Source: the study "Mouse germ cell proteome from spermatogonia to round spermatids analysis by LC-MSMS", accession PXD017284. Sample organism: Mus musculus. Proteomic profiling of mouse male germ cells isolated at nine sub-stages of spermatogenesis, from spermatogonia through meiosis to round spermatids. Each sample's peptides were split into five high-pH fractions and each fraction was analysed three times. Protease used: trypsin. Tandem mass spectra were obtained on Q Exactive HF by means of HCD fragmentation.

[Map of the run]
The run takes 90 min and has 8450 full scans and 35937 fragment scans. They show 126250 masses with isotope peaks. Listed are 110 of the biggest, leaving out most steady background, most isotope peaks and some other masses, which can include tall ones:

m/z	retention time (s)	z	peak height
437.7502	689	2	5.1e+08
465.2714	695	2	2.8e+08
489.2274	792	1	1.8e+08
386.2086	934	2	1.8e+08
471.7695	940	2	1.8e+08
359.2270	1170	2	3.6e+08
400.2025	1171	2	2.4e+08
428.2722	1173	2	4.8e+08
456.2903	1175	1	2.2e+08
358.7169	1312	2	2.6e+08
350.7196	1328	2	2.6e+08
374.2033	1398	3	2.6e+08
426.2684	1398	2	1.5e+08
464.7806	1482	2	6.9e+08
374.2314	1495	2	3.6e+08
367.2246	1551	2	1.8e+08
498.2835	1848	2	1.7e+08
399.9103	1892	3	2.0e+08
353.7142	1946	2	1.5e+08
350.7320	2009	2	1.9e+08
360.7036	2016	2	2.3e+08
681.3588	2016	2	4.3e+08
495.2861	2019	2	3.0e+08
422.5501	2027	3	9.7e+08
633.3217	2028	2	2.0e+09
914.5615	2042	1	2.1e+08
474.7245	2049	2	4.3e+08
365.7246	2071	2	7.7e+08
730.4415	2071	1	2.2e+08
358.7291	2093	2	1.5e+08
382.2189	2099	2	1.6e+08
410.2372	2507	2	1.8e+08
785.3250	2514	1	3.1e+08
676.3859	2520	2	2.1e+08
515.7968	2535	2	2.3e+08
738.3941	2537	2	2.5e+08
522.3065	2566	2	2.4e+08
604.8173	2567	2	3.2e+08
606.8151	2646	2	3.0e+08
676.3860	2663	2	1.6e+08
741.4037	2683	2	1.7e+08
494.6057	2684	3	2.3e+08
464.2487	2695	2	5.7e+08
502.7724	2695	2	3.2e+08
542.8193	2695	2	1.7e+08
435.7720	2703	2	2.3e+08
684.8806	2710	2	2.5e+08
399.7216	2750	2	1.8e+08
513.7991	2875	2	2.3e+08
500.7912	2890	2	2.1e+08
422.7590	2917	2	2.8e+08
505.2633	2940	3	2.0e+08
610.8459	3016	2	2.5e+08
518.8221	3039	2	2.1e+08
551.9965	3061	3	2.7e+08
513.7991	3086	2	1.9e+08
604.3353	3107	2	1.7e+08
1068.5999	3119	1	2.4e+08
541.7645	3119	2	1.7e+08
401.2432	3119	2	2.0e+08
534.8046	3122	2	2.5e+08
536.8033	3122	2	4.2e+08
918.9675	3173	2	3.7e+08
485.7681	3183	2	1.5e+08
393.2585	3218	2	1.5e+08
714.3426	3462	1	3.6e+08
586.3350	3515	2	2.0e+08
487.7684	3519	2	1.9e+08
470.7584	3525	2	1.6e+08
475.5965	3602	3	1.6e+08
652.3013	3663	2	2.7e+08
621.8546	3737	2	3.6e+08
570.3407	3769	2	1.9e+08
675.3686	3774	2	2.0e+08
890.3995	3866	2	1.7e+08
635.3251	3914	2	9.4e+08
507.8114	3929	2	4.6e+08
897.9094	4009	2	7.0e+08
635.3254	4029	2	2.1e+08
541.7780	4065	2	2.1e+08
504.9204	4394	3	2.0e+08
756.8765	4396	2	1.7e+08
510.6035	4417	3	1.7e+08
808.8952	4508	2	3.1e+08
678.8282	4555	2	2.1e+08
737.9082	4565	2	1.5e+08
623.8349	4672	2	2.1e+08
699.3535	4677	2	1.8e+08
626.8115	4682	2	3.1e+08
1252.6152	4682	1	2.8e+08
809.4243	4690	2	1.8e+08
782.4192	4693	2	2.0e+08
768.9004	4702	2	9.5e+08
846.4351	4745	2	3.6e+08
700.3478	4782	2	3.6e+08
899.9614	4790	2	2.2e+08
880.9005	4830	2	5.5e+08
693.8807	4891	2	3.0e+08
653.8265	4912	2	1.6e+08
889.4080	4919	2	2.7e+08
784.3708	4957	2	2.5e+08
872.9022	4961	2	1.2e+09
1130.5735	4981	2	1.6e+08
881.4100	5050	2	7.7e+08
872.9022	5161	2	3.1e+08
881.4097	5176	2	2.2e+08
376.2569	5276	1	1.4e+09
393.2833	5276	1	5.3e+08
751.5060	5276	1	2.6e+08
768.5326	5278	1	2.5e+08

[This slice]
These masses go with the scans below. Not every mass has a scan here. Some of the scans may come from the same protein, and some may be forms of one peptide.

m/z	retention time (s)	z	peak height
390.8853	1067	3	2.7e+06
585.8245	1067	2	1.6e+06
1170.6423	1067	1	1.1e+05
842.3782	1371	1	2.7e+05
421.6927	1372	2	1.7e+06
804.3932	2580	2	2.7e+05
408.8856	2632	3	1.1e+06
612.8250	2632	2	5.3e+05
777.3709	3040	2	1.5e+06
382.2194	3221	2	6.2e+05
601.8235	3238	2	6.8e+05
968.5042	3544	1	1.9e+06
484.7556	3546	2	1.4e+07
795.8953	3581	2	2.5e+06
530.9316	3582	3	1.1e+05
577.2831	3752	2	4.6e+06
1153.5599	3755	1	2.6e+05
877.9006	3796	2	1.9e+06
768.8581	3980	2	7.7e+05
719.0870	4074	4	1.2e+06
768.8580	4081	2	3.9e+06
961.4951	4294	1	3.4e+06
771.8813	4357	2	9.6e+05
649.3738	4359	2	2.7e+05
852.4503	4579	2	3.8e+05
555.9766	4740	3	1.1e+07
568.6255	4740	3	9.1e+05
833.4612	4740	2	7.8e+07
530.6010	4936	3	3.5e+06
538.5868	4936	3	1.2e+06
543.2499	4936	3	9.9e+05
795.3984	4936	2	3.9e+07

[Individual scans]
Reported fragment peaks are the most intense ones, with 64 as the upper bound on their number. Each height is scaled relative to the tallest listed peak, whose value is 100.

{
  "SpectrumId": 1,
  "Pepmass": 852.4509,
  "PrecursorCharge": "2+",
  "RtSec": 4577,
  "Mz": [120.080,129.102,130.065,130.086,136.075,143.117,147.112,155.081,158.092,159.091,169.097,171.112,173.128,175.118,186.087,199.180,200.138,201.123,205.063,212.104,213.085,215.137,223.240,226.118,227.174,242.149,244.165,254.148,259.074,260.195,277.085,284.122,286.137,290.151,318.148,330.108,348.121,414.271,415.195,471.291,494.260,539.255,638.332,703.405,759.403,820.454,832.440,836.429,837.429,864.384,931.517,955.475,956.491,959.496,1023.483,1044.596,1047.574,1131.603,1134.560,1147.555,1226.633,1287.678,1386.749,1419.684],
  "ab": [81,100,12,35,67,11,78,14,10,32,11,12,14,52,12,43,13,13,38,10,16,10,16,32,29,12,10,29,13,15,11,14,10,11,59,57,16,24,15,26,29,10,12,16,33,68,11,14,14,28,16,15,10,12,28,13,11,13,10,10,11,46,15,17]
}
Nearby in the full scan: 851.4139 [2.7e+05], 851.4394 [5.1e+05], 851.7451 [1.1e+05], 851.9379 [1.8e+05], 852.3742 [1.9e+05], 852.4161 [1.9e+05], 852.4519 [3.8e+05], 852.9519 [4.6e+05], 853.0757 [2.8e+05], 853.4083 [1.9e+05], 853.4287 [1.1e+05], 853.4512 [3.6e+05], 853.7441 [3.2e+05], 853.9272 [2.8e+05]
Possible peptides: {"M[Oxidation]GLVDQLVEPLGPGIK and a sodium ion in place of a proton (+21.982 Da), position not fixed by the fragments": "90%"}
Protein: Trifunctional enzyme subunit alpha, mitochondrial (Hadha, Q8BMS1)
What each peak is:
y1-H2O+	129.102
y1-NH3+	130.086
y1+	147.112
b2+	205.063
b3-CH4SO+	254.148
y2+	260.195
a3+	290.151
b3+	318.148
y4+	414.271
y5+	471.291
parent-CH4SO++	820.454
y8+	832.440
y9+	931.517
b9+	1023.483
y10+	1044.596
b12-CH4SO+	1226.633
y12+	1287.678
y13+	1386.749

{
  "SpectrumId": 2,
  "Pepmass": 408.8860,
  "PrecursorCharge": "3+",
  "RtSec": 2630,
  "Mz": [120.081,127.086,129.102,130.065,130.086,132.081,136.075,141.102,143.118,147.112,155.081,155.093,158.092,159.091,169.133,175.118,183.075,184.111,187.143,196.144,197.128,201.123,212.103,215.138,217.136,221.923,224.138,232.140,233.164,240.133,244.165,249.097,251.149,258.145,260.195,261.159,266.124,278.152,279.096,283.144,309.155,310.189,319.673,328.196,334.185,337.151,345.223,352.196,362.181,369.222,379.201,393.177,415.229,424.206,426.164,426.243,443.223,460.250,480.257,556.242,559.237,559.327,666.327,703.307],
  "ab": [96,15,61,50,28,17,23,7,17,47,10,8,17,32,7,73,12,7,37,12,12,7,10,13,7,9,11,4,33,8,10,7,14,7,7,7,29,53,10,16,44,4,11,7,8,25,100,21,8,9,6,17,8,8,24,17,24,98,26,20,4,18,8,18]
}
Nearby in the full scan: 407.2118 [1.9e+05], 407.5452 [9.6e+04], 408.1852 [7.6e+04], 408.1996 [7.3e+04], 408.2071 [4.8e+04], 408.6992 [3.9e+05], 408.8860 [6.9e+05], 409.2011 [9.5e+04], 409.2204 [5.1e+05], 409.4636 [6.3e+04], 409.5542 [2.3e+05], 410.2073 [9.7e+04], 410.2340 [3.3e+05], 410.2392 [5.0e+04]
Possible peptides: {"TLHQWVN[Deamidated]GIR": "99%"}
Protein: Ras association (RalGDS/AF-6) and pleckstrin homology domains 1 (Raph1, F2Z3U3)
What each peak is:
y1-NH3+	158.092
imm(W)	159.091
y1+	175.118
a2+	187.143
b2-H2O+	197.128
b2+	215.138
y3-NH3+	328.196
b3-H2O+	334.185
y3+	345.223
b3+	352.196
y4-NH3+	443.223
y4+	460.250
b4+	480.257
b5+	666.327

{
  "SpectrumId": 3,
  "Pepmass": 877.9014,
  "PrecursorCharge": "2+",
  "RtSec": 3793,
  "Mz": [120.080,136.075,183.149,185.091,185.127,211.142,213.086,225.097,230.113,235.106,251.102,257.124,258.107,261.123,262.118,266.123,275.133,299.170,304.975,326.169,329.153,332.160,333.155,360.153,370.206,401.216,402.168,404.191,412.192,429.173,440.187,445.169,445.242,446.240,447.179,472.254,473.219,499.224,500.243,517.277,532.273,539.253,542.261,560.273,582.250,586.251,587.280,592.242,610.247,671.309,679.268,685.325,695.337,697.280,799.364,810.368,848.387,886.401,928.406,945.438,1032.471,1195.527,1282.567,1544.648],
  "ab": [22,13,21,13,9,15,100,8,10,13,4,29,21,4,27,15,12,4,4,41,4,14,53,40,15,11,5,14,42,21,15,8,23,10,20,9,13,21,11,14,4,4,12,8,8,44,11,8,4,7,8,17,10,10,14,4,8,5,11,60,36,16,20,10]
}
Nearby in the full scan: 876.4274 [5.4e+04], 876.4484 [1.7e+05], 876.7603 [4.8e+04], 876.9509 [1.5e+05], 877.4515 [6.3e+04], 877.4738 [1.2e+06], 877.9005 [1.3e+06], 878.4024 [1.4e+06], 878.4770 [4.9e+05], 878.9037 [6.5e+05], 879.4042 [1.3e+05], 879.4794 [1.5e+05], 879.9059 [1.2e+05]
Possible peptides: {"LPDFSYSPYVSSHQQ": "99%"}
Protein: S100P-binding protein (S100pbp, Q9D5K4)
What each peak is:
imm(F)	120.080
imm(Y)	136.075
a2+	183.149
internal SP	185.091
b2+	211.142
internal PD	213.086
internal SH	225.097
internal FS	235.106
internal SY	251.102
y2-H2O+	257.124
y2-NH3+	258.107
internal PY	261.123
internal HQ	266.123
y2+	275.133
b3+	326.169
internal PDF	360.153
y3+	412.192
internal SSHQ	440.187
y8++	473.219
y4+	499.224
a5+	532.273
b5-H2O+	542.261
b5+	560.273
y5+	586.251
internal PDFSY	610.247
internal PYVSSH	671.309
y6+	685.325
internal PDFSYS	697.280
b7+	810.368
y7+	848.387
y8-NH3+	928.406
y8+	945.438
y9+	1032.471
y10+	1195.527
y11+	1282.567
y13+	1544.648

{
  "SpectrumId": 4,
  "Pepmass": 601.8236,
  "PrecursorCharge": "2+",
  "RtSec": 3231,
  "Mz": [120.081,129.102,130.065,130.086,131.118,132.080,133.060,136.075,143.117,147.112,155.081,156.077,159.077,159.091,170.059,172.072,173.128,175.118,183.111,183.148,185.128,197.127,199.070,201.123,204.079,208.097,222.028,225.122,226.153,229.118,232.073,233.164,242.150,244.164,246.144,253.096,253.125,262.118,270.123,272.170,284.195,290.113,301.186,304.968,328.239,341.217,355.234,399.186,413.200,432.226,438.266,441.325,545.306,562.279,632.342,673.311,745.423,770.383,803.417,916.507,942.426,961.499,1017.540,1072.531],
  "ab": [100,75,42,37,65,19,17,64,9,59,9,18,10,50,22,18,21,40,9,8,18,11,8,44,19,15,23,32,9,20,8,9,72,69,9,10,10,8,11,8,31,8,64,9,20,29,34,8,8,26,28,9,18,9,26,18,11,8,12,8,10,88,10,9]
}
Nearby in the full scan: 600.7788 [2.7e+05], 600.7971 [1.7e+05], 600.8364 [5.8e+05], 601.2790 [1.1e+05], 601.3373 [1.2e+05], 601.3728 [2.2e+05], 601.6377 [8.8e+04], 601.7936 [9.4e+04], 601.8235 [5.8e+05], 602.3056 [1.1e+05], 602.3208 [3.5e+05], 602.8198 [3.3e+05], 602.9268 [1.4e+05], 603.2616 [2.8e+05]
Possible peptides: {"LQSELSLMGPK": "99%"}
Protein: Pericentrin (Pcnt, P48725)
What each peak is:
y1-H2O+	129.102
y1-NH3+	130.086
y1+	147.112
b2-NH3+	225.122
y2-H2O+	226.153
b2+	242.150
y2+	244.164
y3+	301.186
y4+	432.226
y5+	545.306
y6+	632.342
y7+	745.423
y9+	961.499
y10-NH3+	1072.531

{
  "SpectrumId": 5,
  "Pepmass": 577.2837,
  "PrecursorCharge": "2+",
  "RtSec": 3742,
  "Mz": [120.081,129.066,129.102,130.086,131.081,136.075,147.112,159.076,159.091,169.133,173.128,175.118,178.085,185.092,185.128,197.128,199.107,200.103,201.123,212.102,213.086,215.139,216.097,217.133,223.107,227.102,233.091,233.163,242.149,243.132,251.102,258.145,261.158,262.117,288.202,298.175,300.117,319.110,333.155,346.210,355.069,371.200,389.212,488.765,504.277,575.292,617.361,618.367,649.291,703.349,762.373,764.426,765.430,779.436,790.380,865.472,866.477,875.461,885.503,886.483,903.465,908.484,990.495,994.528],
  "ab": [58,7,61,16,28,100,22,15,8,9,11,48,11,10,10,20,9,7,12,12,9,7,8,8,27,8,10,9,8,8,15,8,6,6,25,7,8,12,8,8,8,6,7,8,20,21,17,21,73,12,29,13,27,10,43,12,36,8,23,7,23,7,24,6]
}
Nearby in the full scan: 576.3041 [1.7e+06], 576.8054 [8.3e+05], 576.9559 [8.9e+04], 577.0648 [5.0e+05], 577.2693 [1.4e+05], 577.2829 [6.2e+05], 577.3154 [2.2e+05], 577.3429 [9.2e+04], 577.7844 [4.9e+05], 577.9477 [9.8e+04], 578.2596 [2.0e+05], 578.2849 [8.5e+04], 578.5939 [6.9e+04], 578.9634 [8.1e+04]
Possible peptides: {"YSLSQWVDR": "99%"}
Protein: S100P-binding protein (S100pbp, Q9D5K4)
What each peak is:
imm(Y)	136.075
imm(W)	159.091
y1+	175.118
a2+	223.107
b2-H2O+	233.091
b2+	251.102
y3-H2O+	371.200
y3+	389.212
y4+	575.292
y5+	703.349
y6+	790.380
y7+	903.465
y8+	990.495

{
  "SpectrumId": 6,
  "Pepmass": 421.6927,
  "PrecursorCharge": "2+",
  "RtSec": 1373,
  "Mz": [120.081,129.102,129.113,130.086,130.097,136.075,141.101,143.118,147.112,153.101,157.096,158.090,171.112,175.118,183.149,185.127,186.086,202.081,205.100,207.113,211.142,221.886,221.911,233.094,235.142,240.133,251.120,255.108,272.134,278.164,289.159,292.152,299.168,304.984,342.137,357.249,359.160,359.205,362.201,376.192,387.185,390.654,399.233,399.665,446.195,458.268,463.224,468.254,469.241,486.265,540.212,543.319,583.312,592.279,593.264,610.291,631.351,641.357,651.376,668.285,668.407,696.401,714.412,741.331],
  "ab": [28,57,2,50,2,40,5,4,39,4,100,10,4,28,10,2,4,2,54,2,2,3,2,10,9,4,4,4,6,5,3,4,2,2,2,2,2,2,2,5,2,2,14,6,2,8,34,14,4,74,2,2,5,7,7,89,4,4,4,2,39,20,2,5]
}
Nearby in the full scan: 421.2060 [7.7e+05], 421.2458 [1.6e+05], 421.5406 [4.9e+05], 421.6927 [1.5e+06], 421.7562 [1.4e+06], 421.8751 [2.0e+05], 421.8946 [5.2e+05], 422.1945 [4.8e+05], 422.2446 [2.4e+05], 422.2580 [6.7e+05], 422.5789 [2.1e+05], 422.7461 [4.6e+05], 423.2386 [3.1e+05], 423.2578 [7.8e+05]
Possible peptides: {"TMFSSNR": "99%"}
Protein: Histone-lysine N-methyltransferase EZH2 (Ezh2, Q61188)
What each peak is:
imm(F)	120.081
imm(R)	129.113
y1-NH3+	158.090
y1+	175.118
a2+	205.100
b2+	233.094
y2-NH3+	272.134
y2+	289.159
y3+	376.192
y4-NH3+	446.195
y4+	463.224
y5-H2O+	592.279
y5-NH3+	593.264
y5+	610.291
y6+	741.331
Likely also present: RIESPLK (2+, m/z 421.76): y1+ 147.112, y3+ 357.249, b3+ 399.233, b4+ 486.265, b6+ 696.401

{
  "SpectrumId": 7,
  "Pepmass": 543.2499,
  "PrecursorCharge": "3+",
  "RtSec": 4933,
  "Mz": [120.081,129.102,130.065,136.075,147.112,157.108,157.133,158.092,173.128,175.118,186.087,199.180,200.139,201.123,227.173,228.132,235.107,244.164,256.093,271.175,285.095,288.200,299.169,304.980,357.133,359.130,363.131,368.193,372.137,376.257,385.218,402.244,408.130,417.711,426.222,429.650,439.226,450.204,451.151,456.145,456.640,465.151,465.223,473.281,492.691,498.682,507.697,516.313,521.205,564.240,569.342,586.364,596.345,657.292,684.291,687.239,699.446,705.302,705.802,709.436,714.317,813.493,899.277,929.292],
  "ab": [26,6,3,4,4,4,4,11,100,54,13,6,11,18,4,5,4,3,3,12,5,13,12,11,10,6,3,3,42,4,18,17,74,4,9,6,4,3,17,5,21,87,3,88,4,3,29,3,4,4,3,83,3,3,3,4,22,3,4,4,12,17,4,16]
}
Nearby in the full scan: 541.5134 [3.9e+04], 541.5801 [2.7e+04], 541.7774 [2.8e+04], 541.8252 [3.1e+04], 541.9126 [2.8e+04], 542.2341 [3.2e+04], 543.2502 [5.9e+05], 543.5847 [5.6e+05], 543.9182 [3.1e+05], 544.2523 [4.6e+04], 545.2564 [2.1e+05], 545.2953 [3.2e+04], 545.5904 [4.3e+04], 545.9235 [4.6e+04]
Possible peptides: {"SLNSEMDNILANLR with a calcium ion in place of two protons (+37.947 Da); the site is not settled": "90%"}
Protein: Trifunctional enzyme subunit alpha, mitochondrial (Hadha, Q8BMS1)
What each peak is:
y1-H2O+	157.108
y1-NH3+	158.092
a2+	173.128
y1+	175.118
internal AN	186.087
internal IL-CO	199.180
internal LN-CO	200.139
b2+	201.123
internal IL	227.173
internal LN	228.132
y2-NH3+	271.175
y2+	288.200
internal LAN	299.169
y3-NH3+	385.218
y3+	402.244
y4+	473.281
y5-NH3+	569.342
y5+	586.364
y11++	657.292
y6+	699.446
y12-H2O++	705.302
y12-NH3++	705.802
y12++	714.317
y7+	813.493
b8+	929.292

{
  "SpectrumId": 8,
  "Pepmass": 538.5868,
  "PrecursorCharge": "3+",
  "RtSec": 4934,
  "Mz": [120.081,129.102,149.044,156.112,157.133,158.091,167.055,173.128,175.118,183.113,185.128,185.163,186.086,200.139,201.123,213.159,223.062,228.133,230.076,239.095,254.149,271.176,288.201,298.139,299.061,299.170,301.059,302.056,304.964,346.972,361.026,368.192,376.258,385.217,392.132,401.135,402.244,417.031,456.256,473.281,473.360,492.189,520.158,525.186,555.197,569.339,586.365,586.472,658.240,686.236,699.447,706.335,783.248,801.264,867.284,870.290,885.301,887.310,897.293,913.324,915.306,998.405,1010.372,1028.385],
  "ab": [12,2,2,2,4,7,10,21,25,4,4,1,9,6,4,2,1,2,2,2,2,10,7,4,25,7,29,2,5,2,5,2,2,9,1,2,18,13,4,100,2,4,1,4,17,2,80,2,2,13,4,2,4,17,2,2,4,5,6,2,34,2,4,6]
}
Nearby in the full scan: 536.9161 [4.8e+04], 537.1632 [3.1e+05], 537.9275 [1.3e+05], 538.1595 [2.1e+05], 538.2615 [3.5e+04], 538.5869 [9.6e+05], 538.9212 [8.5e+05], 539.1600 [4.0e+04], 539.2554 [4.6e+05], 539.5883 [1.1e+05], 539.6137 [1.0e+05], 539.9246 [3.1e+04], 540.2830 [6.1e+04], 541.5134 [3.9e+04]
Relative to scan 7, this peptide measures about 13.99 Da lighter. The peaks in common include scan 7's b2+, y1+, y2+, y3+, y4+, y5+ and y6+. Moved by the same mass: scan 7's b8+ to 915.306.
Possible peptides: {"SLNSEMDNILANLR + an aluminium ion in place of three protons (+23.958 Da) (site open)": "90%"}
Protein: Trifunctional enzyme subunit alpha, mitochondrial (Hadha, Q8BMS1)
What each peak is:
internal LA-CO	157.133
y1-NH3+	158.091
a2+	173.128
y1+	175.118
b2-H2O+	183.113
internal LA	185.128
internal AN	186.086
internal LN-CO	200.139
b2+	201.123
internal LN	228.133
internal DN	230.076
y2-NH3+	271.176
y2+	288.201
b3-NH3+	298.139
internal LAN	299.170
y3-NH3+	385.217
y3+	402.244
y4-NH3+	456.256
y4+	473.281
b5+	555.197
y5-NH3+	569.339
y5+	586.365
a6+	658.240
b6+	686.236
y6+	699.447
b7-H2O+	783.248
b7+	801.264
a8+	887.310
b8-H2O+	897.293
b8+	915.306
b9-H2O+	1010.372
b9+	1028.385

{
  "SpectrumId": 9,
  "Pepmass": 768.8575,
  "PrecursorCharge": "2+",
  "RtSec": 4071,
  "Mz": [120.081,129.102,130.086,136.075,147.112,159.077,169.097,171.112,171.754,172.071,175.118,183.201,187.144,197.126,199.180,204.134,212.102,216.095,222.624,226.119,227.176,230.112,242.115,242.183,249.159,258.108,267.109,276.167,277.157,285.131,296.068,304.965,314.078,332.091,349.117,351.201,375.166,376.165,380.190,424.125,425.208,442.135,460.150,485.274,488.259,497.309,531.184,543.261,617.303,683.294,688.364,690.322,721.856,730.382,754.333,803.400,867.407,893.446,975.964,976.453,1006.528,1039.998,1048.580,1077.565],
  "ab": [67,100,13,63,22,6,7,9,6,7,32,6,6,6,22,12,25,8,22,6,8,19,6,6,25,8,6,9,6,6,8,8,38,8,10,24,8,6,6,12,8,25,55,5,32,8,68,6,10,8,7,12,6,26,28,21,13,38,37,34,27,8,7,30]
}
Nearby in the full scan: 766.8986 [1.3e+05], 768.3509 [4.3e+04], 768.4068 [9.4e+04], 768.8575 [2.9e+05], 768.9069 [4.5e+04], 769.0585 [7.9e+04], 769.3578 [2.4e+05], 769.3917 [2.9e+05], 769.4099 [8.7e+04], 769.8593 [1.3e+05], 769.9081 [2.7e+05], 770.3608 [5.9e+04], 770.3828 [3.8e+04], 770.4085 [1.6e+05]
Possible peptides: {"C[Pyro-carbamidomethyl]STQALYIEHFGK": "70%", "something else": "30%"}
Protein: Protein SIX6OS1 (Six6os1, Q9CTN5), if the peptide is right
What each peak is:
imm(F)	120.081
y1-H2O+	129.102
y1-NH3+	130.086
imm(Y)	136.075
y1+	147.112
y2+	204.134
internal TQ-H2O	212.102
internal TQ	230.112
internal EH	267.109
internal HF	285.131
b3-H2O+	314.078
b3+	332.091
y3+	351.201
internal IEH	380.190
b4-H2O+	442.135
b4+	460.150
y4+	488.259
b5+	531.184
y5+	617.303
y6+	730.382
y7+	893.446
y8+	1006.528
y9+	1077.565

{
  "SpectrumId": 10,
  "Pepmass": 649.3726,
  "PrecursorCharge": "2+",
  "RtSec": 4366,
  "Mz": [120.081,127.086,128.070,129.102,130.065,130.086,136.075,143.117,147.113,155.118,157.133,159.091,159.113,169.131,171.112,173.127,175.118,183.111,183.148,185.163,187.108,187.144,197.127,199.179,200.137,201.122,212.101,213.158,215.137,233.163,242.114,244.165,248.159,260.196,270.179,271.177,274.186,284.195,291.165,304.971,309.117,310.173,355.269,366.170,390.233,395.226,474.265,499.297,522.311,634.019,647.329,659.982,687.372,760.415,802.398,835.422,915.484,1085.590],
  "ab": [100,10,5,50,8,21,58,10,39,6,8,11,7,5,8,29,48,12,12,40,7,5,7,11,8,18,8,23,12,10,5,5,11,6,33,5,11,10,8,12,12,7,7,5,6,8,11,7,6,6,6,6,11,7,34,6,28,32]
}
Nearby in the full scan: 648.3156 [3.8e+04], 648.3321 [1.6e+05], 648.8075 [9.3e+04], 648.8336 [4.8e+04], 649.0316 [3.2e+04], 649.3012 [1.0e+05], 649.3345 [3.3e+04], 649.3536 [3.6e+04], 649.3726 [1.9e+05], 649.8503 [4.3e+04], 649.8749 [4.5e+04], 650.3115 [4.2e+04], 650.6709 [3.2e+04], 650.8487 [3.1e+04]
Possible peptides: {"VLGLLN[Deamidated]NVAEVR": "95%"}
Protein: Protein zyg-11 homolog A (Zyg11a, A2BFL2)
What each peak is:
y1+	175.118
a2+	185.163
b2+	213.158
b3+	270.179
y2+	274.186
internal LGL	284.195
y4+	474.265
y6+	687.372
y7+	802.398
y8+	915.484
y10+	1085.590

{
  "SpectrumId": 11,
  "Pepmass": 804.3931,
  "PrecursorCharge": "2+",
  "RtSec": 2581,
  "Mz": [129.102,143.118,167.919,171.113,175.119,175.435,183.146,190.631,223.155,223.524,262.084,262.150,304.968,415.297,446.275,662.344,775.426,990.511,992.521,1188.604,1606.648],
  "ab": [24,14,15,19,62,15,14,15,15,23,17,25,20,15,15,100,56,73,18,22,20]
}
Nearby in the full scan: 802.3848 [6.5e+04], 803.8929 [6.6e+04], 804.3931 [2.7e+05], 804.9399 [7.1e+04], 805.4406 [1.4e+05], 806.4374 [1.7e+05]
Possible peptides: {"VAGGANM[Oxidation]SQISEALSR isolated at M+1": "90%"}
Protein: Protein zyg-11 homolog A (Zyg11a, A2BFL2)
What each peak is:
a2+	143.118
b2+	171.113
y1+	175.119
internal NM[Oxidation]	262.084
y2+	262.150
y4+	446.275
y6+	662.344
y7+	775.426
y9+	990.511

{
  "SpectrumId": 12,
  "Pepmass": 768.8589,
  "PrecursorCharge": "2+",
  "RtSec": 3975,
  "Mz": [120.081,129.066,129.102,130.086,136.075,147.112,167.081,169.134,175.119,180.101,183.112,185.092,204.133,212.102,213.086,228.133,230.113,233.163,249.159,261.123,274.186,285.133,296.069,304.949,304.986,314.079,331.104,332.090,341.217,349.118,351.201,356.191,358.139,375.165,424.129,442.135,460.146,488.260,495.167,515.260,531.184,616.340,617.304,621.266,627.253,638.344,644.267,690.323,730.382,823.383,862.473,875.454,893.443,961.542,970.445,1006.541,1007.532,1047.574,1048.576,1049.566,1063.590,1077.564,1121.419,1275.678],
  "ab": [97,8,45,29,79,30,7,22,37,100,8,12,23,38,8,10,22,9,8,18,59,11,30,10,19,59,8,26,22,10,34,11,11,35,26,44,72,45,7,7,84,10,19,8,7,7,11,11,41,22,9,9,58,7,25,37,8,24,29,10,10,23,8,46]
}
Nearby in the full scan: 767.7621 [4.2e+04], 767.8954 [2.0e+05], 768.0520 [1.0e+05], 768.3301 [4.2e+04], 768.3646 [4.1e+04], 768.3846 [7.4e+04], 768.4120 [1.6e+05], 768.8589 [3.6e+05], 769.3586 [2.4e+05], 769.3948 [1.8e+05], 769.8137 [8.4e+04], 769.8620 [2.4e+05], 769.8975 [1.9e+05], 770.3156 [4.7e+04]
Possible peptides: {"C[Carbamidomethyl]STQ[Ammonia-loss]ALYIEHFGK": "65%", "something else": "35%"}
Protein: Protein SIX6OS1 (Six6os1, Q9CTN5), if the peptide is right
What each peak is:
imm(F)	120.081
y1-H2O+	129.102
y1-NH3+	130.086
imm(Y)	136.075
y1+	147.112
internal TQ[Ammonia-loss]-CO	185.092
y2+	204.133
internal TQ[Ammonia-loss]	213.086
internal HF	285.133
b3-H2O+	331.104
b3+	349.118
y3+	351.201
b4-H2O+	442.135
b4+	460.146
y4+	488.260
b5+	531.184
y5+	617.304
b6-NH3+	627.253
b6+	644.267
y6+	730.382
y7+	893.443
y8+	1006.541
y9+	1077.564

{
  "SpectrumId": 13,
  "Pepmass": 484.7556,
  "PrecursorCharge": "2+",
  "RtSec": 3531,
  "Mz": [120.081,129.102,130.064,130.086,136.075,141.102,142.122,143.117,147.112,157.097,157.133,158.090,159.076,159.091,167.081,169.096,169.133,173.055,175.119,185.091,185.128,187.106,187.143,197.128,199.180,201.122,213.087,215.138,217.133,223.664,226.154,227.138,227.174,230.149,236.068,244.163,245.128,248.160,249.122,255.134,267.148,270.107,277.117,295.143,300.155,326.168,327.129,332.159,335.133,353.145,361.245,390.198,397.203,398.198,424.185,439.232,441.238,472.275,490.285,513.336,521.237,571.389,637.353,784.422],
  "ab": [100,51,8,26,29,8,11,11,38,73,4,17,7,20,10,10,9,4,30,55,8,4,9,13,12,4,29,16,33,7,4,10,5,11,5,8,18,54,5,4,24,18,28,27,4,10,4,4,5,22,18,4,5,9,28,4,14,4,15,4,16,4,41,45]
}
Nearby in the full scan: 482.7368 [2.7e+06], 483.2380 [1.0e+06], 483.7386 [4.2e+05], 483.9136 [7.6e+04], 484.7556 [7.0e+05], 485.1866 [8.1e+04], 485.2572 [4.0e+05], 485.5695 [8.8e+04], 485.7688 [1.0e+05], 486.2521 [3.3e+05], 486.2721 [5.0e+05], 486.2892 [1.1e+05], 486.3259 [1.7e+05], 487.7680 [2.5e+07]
Possible peptides: {"SPFFEITK": "99%"}
Protein: Protein SIX6OS1 (Six6os1, Q9CTN5)
What each peak is:
imm(F)	120.081
y1-H2O+	129.102
y1-NH3+	130.086
y1+	147.112
a2+	157.097
b2-H2O+	167.081
b2+	185.091
internal IT-CO	187.143
internal IT-H2O	197.128
internal IT	215.138
internal PF-CO	217.133
y2-H2O+	230.149
internal PF	245.128
y2+	248.160
internal FE-CO	249.122
internal FF-CO	267.148
internal FE	277.117
internal FF	295.143
b3+	332.159
y3+	361.245
internal FEI	390.198
internal FFE	424.185
y7++	441.238
y4-H2O+	472.275
y4+	490.285
internal PFFE	521.237
y5+	637.353
y6+	784.422

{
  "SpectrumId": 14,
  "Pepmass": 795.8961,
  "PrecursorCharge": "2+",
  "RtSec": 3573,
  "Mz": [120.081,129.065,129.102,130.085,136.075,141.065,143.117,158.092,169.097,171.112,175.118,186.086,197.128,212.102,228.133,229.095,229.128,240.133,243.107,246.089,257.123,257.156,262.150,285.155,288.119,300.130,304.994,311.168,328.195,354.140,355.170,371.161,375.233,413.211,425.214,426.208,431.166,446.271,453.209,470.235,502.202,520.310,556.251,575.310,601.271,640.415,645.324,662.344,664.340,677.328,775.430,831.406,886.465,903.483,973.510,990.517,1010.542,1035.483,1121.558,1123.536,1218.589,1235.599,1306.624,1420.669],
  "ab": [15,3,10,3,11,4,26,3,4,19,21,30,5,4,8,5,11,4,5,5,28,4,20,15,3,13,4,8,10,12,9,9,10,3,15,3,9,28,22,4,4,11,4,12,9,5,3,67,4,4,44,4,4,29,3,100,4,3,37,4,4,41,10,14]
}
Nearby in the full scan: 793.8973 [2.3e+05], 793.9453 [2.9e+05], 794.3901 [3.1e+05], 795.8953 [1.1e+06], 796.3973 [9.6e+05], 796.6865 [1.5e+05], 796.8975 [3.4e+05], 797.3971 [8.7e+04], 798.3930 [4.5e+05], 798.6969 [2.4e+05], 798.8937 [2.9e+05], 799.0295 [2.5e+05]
Possible peptides: {"VAGGANMSQISEALSR": "99%"}
Protein: Protein zyg-11 homolog A (Zyg11a, A2BFL2)
What each peak is:
internal AG	129.065
a2+	143.117
y1-NH3+	158.092
b2+	171.112
y1+	175.118
internal AN	186.086
b3+	228.133
internal GAN	243.107
internal NM	246.089
internal AGGA	257.123
y2+	262.150
b4+	285.155
internal SEA	288.119
internal GGAN	300.130
y3+	375.233
y4+	446.271
b6-NH3+	453.209
b6+	470.235
y5+	575.310
b7+	601.271
y6-NH3+	645.324
y6+	662.344
y7+	775.430
y8-NH3+	886.465
y8+	903.483
y9+	990.517
y10+	1121.558
y11+	1235.599
y12+	1306.624
y14+	1420.669

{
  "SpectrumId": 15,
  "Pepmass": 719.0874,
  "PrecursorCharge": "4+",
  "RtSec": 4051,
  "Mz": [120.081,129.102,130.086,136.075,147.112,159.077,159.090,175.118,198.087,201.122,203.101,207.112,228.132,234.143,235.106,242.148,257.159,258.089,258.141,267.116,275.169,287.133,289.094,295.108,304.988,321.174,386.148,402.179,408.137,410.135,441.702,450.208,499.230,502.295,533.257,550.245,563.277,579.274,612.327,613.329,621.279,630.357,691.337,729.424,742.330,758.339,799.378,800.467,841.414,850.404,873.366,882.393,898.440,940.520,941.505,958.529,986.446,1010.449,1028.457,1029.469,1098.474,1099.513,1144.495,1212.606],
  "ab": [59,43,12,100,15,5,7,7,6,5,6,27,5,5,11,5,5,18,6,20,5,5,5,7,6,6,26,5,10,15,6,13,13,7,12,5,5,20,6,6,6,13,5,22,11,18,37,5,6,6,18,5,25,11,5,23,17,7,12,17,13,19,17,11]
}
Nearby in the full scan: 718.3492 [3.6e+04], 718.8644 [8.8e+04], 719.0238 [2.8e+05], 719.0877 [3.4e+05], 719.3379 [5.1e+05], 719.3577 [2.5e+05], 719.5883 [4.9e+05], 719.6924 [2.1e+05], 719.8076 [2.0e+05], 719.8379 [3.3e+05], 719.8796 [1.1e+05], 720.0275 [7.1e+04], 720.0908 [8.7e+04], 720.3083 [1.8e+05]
Possible peptides: {"KYESAYGTQFTPC[Carbamidomethyl]QLLLDHANN[Deamidated]SSK": "60%", "KYESAYGTQFTPC[Carbamidomethyl]QLLLDHAN[Deamidated]NSSK": "40%"}
Positional isomers that this scan does not fully resolve.
Protein: Trifunctional enzyme subunit alpha, mitochondrial (Hadha, Q8BMS1)
What each peak is (first sequence):
imm(F)	120.081
y1-H2O+	129.102
y1-NH3+	130.086
imm(Y)	136.075
y1+	147.112
internal SA	159.077
internal AY-CO	207.112
y2+	234.143
internal AY	235.106
internal QL	242.148
internal PC[Carbamidomethyl]	258.089
y5-NH3++	267.116
internal GTQ	287.133
internal C[Carbamidomethyl]Q	289.094
y3+	321.174
internal PC[Carbamidomethyl]Q	386.148
internal C[Carbamidomethyl]QL	402.179
b8-H2O++	441.702
internal PC[Carbamidomethyl]QL	499.230
y14+++	533.257
y5+	550.245
b5+	579.274
y6+	621.279
b6+	742.330
y7+	758.339
y14++	799.378
y8+	873.366
b8-H2O+	882.393
y9+	986.446
b9-H2O+	1010.449
b9+	1028.457
y18-NH3++	1029.469
y10+	1099.513
y11+	1212.606

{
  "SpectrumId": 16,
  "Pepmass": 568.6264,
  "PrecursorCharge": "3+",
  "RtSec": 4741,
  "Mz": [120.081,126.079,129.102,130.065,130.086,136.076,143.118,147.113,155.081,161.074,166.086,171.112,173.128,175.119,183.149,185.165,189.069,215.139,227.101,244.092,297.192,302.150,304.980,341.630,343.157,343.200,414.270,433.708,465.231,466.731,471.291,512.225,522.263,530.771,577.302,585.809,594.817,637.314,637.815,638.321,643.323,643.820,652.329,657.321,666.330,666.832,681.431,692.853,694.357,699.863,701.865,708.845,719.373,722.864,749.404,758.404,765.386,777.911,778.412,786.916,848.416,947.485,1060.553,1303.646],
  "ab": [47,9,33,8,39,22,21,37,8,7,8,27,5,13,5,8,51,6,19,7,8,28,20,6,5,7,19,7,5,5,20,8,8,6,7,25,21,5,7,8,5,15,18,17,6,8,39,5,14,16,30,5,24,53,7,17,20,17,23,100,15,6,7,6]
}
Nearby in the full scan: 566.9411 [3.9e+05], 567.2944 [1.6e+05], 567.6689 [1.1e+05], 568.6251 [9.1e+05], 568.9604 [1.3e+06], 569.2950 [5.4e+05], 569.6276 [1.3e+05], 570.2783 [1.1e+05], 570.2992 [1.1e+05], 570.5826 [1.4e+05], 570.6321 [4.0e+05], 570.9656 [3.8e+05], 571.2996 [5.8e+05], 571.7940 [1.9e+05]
The same neutral mass as scan 1, in a different charge state, but 3 min later. A modification may sit on another residue here, which would move the fragments between the two sites. Shared peaks include scan 1's y1+, y4+ and y5+.
Possible peptides: {"MGLVDQLVEPLGPGIK, carrying a calcium ion in place of two protons (+37.947 Da) at an undetermined site": "90%"}
Protein: Trifunctional enzyme subunit alpha, mitochondrial (Hadha, Q8BMS1)
What each peak is:
y1-H2O+	129.102
y1-NH3+	130.086
internal GL-CO	143.118
y1+	147.113
internal GP	155.081
a2+	161.074
internal GL	171.112
b2+	189.069
internal DQ	244.092
b3+	302.150
internal VDQ	343.157
y4+	414.270
y5+	471.291
y11-H2O++	585.809
y11++	594.817
y12-H2O++	643.323
y12-NH3++	643.820
y12++	652.329
y7+	681.431
y13-H2O++	692.853
y13++	701.865
y14-H2O++	749.404
y14++	758.404
y15-H2O++	777.911
y15-H2O++ M+1	778.412
y15++	786.916
y8+	848.416
y9+	947.485
y12+	1303.646

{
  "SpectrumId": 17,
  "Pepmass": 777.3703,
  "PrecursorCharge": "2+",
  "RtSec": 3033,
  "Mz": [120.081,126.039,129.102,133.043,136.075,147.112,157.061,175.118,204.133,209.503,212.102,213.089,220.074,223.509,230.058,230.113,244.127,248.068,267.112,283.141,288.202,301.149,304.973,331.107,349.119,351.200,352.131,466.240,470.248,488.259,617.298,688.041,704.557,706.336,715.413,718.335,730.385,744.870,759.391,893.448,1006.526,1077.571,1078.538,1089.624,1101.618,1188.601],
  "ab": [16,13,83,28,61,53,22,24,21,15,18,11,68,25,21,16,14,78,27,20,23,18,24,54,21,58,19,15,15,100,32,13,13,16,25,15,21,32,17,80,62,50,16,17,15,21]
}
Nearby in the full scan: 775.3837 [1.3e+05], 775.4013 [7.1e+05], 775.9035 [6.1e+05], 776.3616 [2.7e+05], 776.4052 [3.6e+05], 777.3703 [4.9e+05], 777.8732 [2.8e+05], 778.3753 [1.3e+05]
Possible peptides: {"C[Carbamidomethyl]STQALYIEHFGK": "99%"}
Protein: Protein SIX6OS1 (Six6os1, Q9CTN5)
What each peak is:
imm(F)	120.081
y1-H2O+	129.102
a1+	133.043
imm(Y)	136.075
y1+	147.112
y2+	204.133
internal TQ-H2O	212.102
a2+	220.074
b2-H2O+	230.058
internal TQ	230.113
b2+	248.068
internal TQA-H2O	283.141
internal TQA	301.149
b3-H2O+	331.107
b3+	349.119
y3+	351.200
y4-H2O+	470.248
y4+	488.259
y5+	617.298
y6+	730.385
y7+	893.448
y8+	1006.526
y9+	1077.571
y10-NH3+	1188.601

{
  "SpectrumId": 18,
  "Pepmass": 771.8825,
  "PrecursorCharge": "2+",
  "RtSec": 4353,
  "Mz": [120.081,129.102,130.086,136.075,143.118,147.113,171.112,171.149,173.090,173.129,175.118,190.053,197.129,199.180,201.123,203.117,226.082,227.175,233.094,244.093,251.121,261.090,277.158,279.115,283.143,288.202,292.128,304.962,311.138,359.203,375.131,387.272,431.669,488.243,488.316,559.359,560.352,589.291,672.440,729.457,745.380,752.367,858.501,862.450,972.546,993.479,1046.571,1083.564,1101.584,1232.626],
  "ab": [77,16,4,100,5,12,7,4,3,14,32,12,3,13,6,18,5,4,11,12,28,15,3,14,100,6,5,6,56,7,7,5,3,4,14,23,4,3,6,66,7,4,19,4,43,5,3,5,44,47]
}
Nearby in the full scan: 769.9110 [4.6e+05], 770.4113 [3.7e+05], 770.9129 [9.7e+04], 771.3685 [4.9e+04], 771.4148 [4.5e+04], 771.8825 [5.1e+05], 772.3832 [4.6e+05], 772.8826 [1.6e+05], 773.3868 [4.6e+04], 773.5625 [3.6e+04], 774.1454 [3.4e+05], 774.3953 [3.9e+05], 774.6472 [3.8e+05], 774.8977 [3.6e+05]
Possible peptides: {"YFMENEGLATVIR": "99%"}
Protein: Protein zyg-11 homolog A (Zyg11a, A2BFL2)
What each peak is:
imm(F)	120.081
imm(Y)	136.075
internal GL-CO	143.118
internal GL	171.112
internal AT	173.090
internal TV-CO	173.129
y1+	175.118
internal TV	201.123
internal EN-H2O	226.082
internal ME-CO	233.094
internal EN	244.093
internal FM-CO	251.121
internal ME	261.090
internal FM	279.115
a2+	283.143
y2+	288.202
b2+	311.138
internal MEN	375.131
y3+	387.272
y4+	488.316
y5+	559.359
y6+	672.440
y7+	729.457
y8+	858.501
y9+	972.546
y10-H2O+	1083.564
y10+	1101.584
y11+	1232.626

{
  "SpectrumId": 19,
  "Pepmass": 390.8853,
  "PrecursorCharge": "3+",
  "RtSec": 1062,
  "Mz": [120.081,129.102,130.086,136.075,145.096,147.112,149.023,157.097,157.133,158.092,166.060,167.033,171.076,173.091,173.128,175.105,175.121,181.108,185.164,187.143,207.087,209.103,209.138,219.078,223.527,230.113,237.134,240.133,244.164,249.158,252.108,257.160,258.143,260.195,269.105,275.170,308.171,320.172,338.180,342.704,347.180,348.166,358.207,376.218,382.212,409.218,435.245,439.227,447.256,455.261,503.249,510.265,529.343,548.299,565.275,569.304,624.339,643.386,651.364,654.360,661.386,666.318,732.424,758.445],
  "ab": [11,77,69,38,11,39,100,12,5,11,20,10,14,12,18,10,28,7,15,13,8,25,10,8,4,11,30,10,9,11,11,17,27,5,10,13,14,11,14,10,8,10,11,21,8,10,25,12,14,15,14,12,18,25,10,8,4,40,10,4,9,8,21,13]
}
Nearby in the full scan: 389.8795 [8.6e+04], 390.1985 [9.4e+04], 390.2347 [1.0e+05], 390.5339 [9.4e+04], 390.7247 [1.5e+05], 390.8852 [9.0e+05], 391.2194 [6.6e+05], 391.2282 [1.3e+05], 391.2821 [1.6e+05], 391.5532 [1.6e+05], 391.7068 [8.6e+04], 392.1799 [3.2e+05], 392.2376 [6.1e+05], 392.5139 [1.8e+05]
Possible peptides: {"QLVNNDNLLK": "99%"}
Protein: F-actin-capping protein subunit alpha (Capza1b, Q9CR52)
What each peak is:
y1-H2O+	129.102
y1-NH3+	130.086
y1+	147.112
y3++	187.143
y4++	244.164
y2+	260.195
b4+	455.261
b5+	569.304
b6-H2O+	666.318

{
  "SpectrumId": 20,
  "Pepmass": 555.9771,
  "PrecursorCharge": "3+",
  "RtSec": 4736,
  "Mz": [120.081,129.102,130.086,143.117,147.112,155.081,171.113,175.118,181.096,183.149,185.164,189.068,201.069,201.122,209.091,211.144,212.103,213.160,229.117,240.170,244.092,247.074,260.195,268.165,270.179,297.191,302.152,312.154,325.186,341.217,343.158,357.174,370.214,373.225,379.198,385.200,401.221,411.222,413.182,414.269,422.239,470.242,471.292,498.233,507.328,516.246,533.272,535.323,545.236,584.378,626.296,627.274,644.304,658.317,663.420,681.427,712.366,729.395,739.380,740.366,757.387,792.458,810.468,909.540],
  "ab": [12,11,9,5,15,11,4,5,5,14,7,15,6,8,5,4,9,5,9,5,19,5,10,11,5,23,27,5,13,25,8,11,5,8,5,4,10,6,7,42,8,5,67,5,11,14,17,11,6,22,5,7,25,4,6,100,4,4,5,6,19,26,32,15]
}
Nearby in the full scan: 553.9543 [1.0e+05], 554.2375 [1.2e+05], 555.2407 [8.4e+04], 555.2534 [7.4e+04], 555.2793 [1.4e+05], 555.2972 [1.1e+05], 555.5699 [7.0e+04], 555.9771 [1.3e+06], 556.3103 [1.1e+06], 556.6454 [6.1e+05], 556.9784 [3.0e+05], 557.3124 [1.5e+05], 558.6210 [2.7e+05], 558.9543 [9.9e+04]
Relative to scan 16, the neutral mass is about 37.95 Da lighter. Recurring here: scan 16's b2+, b3+, y1+, y4+, y5+ and y7+. Moved by the same mass: scan 16's y8+ to 810.468, y9+ to 909.540.
Possible peptides: {"MGLVDQLVEPLGPGIK": "99%"}
Protein: Trifunctional enzyme subunit alpha, mitochondrial (Hadha, Q8BMS1)
What each peak is:
y1-H2O+	129.102
y1-NH3+	130.086
internal GL-CO	143.117
y1+	147.112
internal GP	155.081
internal GL	171.113
internal PL-CO	183.149
internal LV-CO	185.164
b2+	189.068
internal VE-CO	201.122
internal PL	211.144
internal GPG	212.103
internal LV	213.160
internal VE	229.117
internal DQ	244.092
y2+	260.195
internal PLG	268.165
internal GLV	270.179
b3+	302.152
internal LGPG	325.186
y7++	341.217
internal VDQ	343.158
internal DQL	357.174
a4+	373.225
b4+	401.221
y4+	414.269
internal PLGPG	422.239
y5+	471.292
b5-H2O+	498.233
b5+	516.246
internal PLGPGI	535.323
y6+	584.378
b6-H2O+	626.296
b6-NH3+	627.274
b6+	644.304
y7+	681.427
a7+	729.395
b7-H2O+	739.380
b7-NH3+	740.366
b7+	757.387
y8-H2O+	792.458
y8+	810.468
y9+	909.540

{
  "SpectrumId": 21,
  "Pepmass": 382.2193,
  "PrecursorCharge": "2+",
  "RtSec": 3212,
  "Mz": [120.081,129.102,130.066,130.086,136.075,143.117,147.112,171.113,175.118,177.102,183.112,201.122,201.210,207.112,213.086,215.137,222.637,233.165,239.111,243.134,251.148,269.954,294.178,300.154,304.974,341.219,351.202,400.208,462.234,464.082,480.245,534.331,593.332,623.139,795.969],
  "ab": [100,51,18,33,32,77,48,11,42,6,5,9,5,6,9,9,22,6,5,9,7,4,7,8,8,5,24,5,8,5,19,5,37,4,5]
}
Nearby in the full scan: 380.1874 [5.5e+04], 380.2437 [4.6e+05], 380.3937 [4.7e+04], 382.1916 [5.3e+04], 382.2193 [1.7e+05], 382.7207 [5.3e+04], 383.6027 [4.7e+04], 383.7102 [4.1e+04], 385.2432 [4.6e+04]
Possible peptides: {"GLLEGFK": "98%"}
Protein: Pericentrin (Pcnt, P48725)
What each peak is:
imm(F)	120.081
y1-H2O+	129.102
y1-NH3+	130.086
a2+	143.117
y1+	147.112
b2+	171.113
internal LE-CO	215.137
internal LE	243.134
y2+	294.178
internal LEG	300.154
y3+	351.202
y4-H2O+	462.234
y4+	480.245
y5+	593.332

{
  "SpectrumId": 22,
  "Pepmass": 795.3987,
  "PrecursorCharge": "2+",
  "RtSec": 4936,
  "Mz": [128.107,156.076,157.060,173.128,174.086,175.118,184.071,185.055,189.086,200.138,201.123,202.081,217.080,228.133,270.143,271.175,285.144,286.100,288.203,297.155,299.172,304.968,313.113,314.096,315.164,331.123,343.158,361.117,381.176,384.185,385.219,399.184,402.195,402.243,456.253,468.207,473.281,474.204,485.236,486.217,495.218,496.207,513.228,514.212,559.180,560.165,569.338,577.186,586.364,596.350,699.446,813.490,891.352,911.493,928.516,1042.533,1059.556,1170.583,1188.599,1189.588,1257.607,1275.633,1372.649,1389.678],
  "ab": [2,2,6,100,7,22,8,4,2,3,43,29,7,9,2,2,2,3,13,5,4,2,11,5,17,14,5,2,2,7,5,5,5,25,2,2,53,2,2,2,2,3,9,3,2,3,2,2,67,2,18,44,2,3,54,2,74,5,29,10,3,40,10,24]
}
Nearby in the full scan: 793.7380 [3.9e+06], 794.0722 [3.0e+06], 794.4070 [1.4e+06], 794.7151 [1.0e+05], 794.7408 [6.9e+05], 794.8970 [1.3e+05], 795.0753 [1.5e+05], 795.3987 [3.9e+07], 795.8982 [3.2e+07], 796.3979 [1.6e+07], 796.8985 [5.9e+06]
Relative to scan 8, the neutral mass is about 23.96 Da lighter. Recurring here: scan 8's b2+, y1+, y2+, y3+, y4+, y5+ and y6+. Shifted by that mass: scan 8's b8+ to 891.352.
Possible peptides: {"SLNSEMDNILANLR": "99%"}
Protein: Trifunctional enzyme subunit alpha, mitochondrial (Hadha, Q8BMS1)
What each peak is:
a2+	173.128
internal NS-CO	174.086
y1+	175.118
internal NS-H2O	184.071
internal SE-CO	189.086
internal LN-CO	200.138
b2+	201.123
internal NS	202.081
internal SE	217.080
internal LN	228.133
y2-NH3+	271.175
y2+	288.203
b3-H2O+	297.155
internal LAN	299.172
internal NSE-H2O	313.113
b3+	315.164
internal NSE	331.123
internal DNI	343.158
internal MDN	361.117
b4-H2O+	384.185
y3-NH3+	385.219
b4+	402.195
y3+	402.243
y4-NH3+	456.253
y4+	473.281
b5-H2O+	513.228
b5-NH3+	514.212
y5-NH3+	569.338
y5+	586.364
y6+	699.446
y7+	813.490
b8+	891.352
y8-NH3+	911.493
y8+	928.516
y9-NH3+	1042.533
y9+	1059.556
y10-H2O+	1170.583
y10+	1188.599
y11-H2O+	1257.607
y11+	1275.633
y12-NH3+	1372.649
y12+	1389.678

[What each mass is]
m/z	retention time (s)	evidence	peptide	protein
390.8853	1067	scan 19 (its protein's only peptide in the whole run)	QLVNNDNLLK	Capza1b (rests on one peptide)
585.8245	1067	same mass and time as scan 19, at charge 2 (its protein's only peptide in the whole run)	QLVNNDNLLK	Capza1b (rests on one peptide)
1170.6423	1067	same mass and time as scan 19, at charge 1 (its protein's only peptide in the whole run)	QLVNNDNLLK	Capza1b (rests on one peptide)
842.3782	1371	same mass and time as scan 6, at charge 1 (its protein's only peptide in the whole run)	TMFSSNR	Ezh2 (rests on one peptide)
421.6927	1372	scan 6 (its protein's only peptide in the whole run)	TMFSSNR	Ezh2 (rests on one peptide)
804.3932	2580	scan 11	VAGGANM[Oxidation]SQISEALSR isolated at M+1	Zyg11a
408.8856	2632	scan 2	TLHQWVN[Deamidated]GIR	Raph1
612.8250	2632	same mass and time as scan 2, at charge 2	TLHQWVN[Deamidated]GIR	Raph1
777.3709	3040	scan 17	C[Carbamidomethyl]STQALYIEHFGK	Six6os1
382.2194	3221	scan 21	GLLEGFK	Pcnt
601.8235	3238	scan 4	LQSELSLMGPK	Pcnt
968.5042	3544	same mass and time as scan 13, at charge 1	SPFFEITK	Six6os1
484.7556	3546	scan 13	SPFFEITK	Six6os1
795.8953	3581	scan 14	VAGGANMSQISEALSR	Zyg11a
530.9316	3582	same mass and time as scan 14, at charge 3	VAGGANMSQISEALSR	Zyg11a
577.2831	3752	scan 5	YSLSQWVDR	S100pbp
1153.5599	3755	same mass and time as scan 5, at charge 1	YSLSQWVDR	S100pbp
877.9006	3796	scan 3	LPDFSYSPYVSSHQQ	S100pbp
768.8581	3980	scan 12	C[Carbamidomethyl]STQ[Ammonia-loss]ALYIEHFGK (uncertain)	Six6os1, if the peptide is right
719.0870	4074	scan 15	KYESAYGTQFTPC[Carbamidomethyl]QLLLDHANN[Deamidated]SSK (site uncertain)	Hadha
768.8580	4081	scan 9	C[Pyro-carbamidomethyl]STQALYIEHFGK (uncertain)	Six6os1, if the peptide is right
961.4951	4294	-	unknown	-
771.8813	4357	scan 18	YFMENEGLATVIR	Zyg11a
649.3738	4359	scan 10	VLGLLN[Deamidated]NVAEVR	Zyg11a
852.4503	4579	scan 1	M[Oxidation]GLVDQLVEPLGPGIK plus a sodium ion in place of a proton (+21.982 Da), site not determined	Hadha
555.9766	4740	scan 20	MGLVDQLVEPLGPGIK	Hadha
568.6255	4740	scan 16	MGLVDQLVEPLGPGIK with a calcium ion in place of two protons (+37.947 Da) (unlocalised)	Hadha
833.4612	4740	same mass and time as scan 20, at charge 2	MGLVDQLVEPLGPGIK	Hadha
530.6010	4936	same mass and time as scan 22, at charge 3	SLNSEMDNILANLR	Hadha
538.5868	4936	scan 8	SLNSEMDNILANLR, carrying an aluminium ion in place of three protons (+23.958 Da) at an undetermined site	Hadha
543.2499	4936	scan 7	SLNSEMDNILANLR and a calcium ion in place of two protons (+37.947 Da), position not fixed by the fragments	Hadha
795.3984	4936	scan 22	SLNSEMDNILANLR	Hadha

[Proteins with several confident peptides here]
- Scans 1, 7, 8, 15, 16, 20 and 22: 3 peptides of Trifunctional enzyme subunit alpha, mitochondrial (Hadha, Q8BMS1). These scans cover residues 215-230, 647-660 and 735-759 of its 763 residues.
- Scans 3 and 5: 2 peptides of S100P-binding protein (S100pbp, Q9D5K4). These scans cover residues 363-371 and 382-396 of its 396 residues.
- Scans 4 and 21: 2 peptides of Pericentrin (Pcnt, P48725). These scans cover residues 1112-1118 and 1474-1484 of its 2898 residues.
- Scans 10, 11, 14 and 18: 3 peptides of Protein zyg-11 homolog A (Zyg11a, A2BFL2). These scans cover residues 256-271, 473-485 and 499-510 of its 627 residues.
- Scans 13 and 17: 2 peptides of Protein SIX6OS1 (Six6os1, Q9CTN5). These scans cover residues 382-394 and 439-446 of its 574 residues. Scans 9 and 12 may belong here too.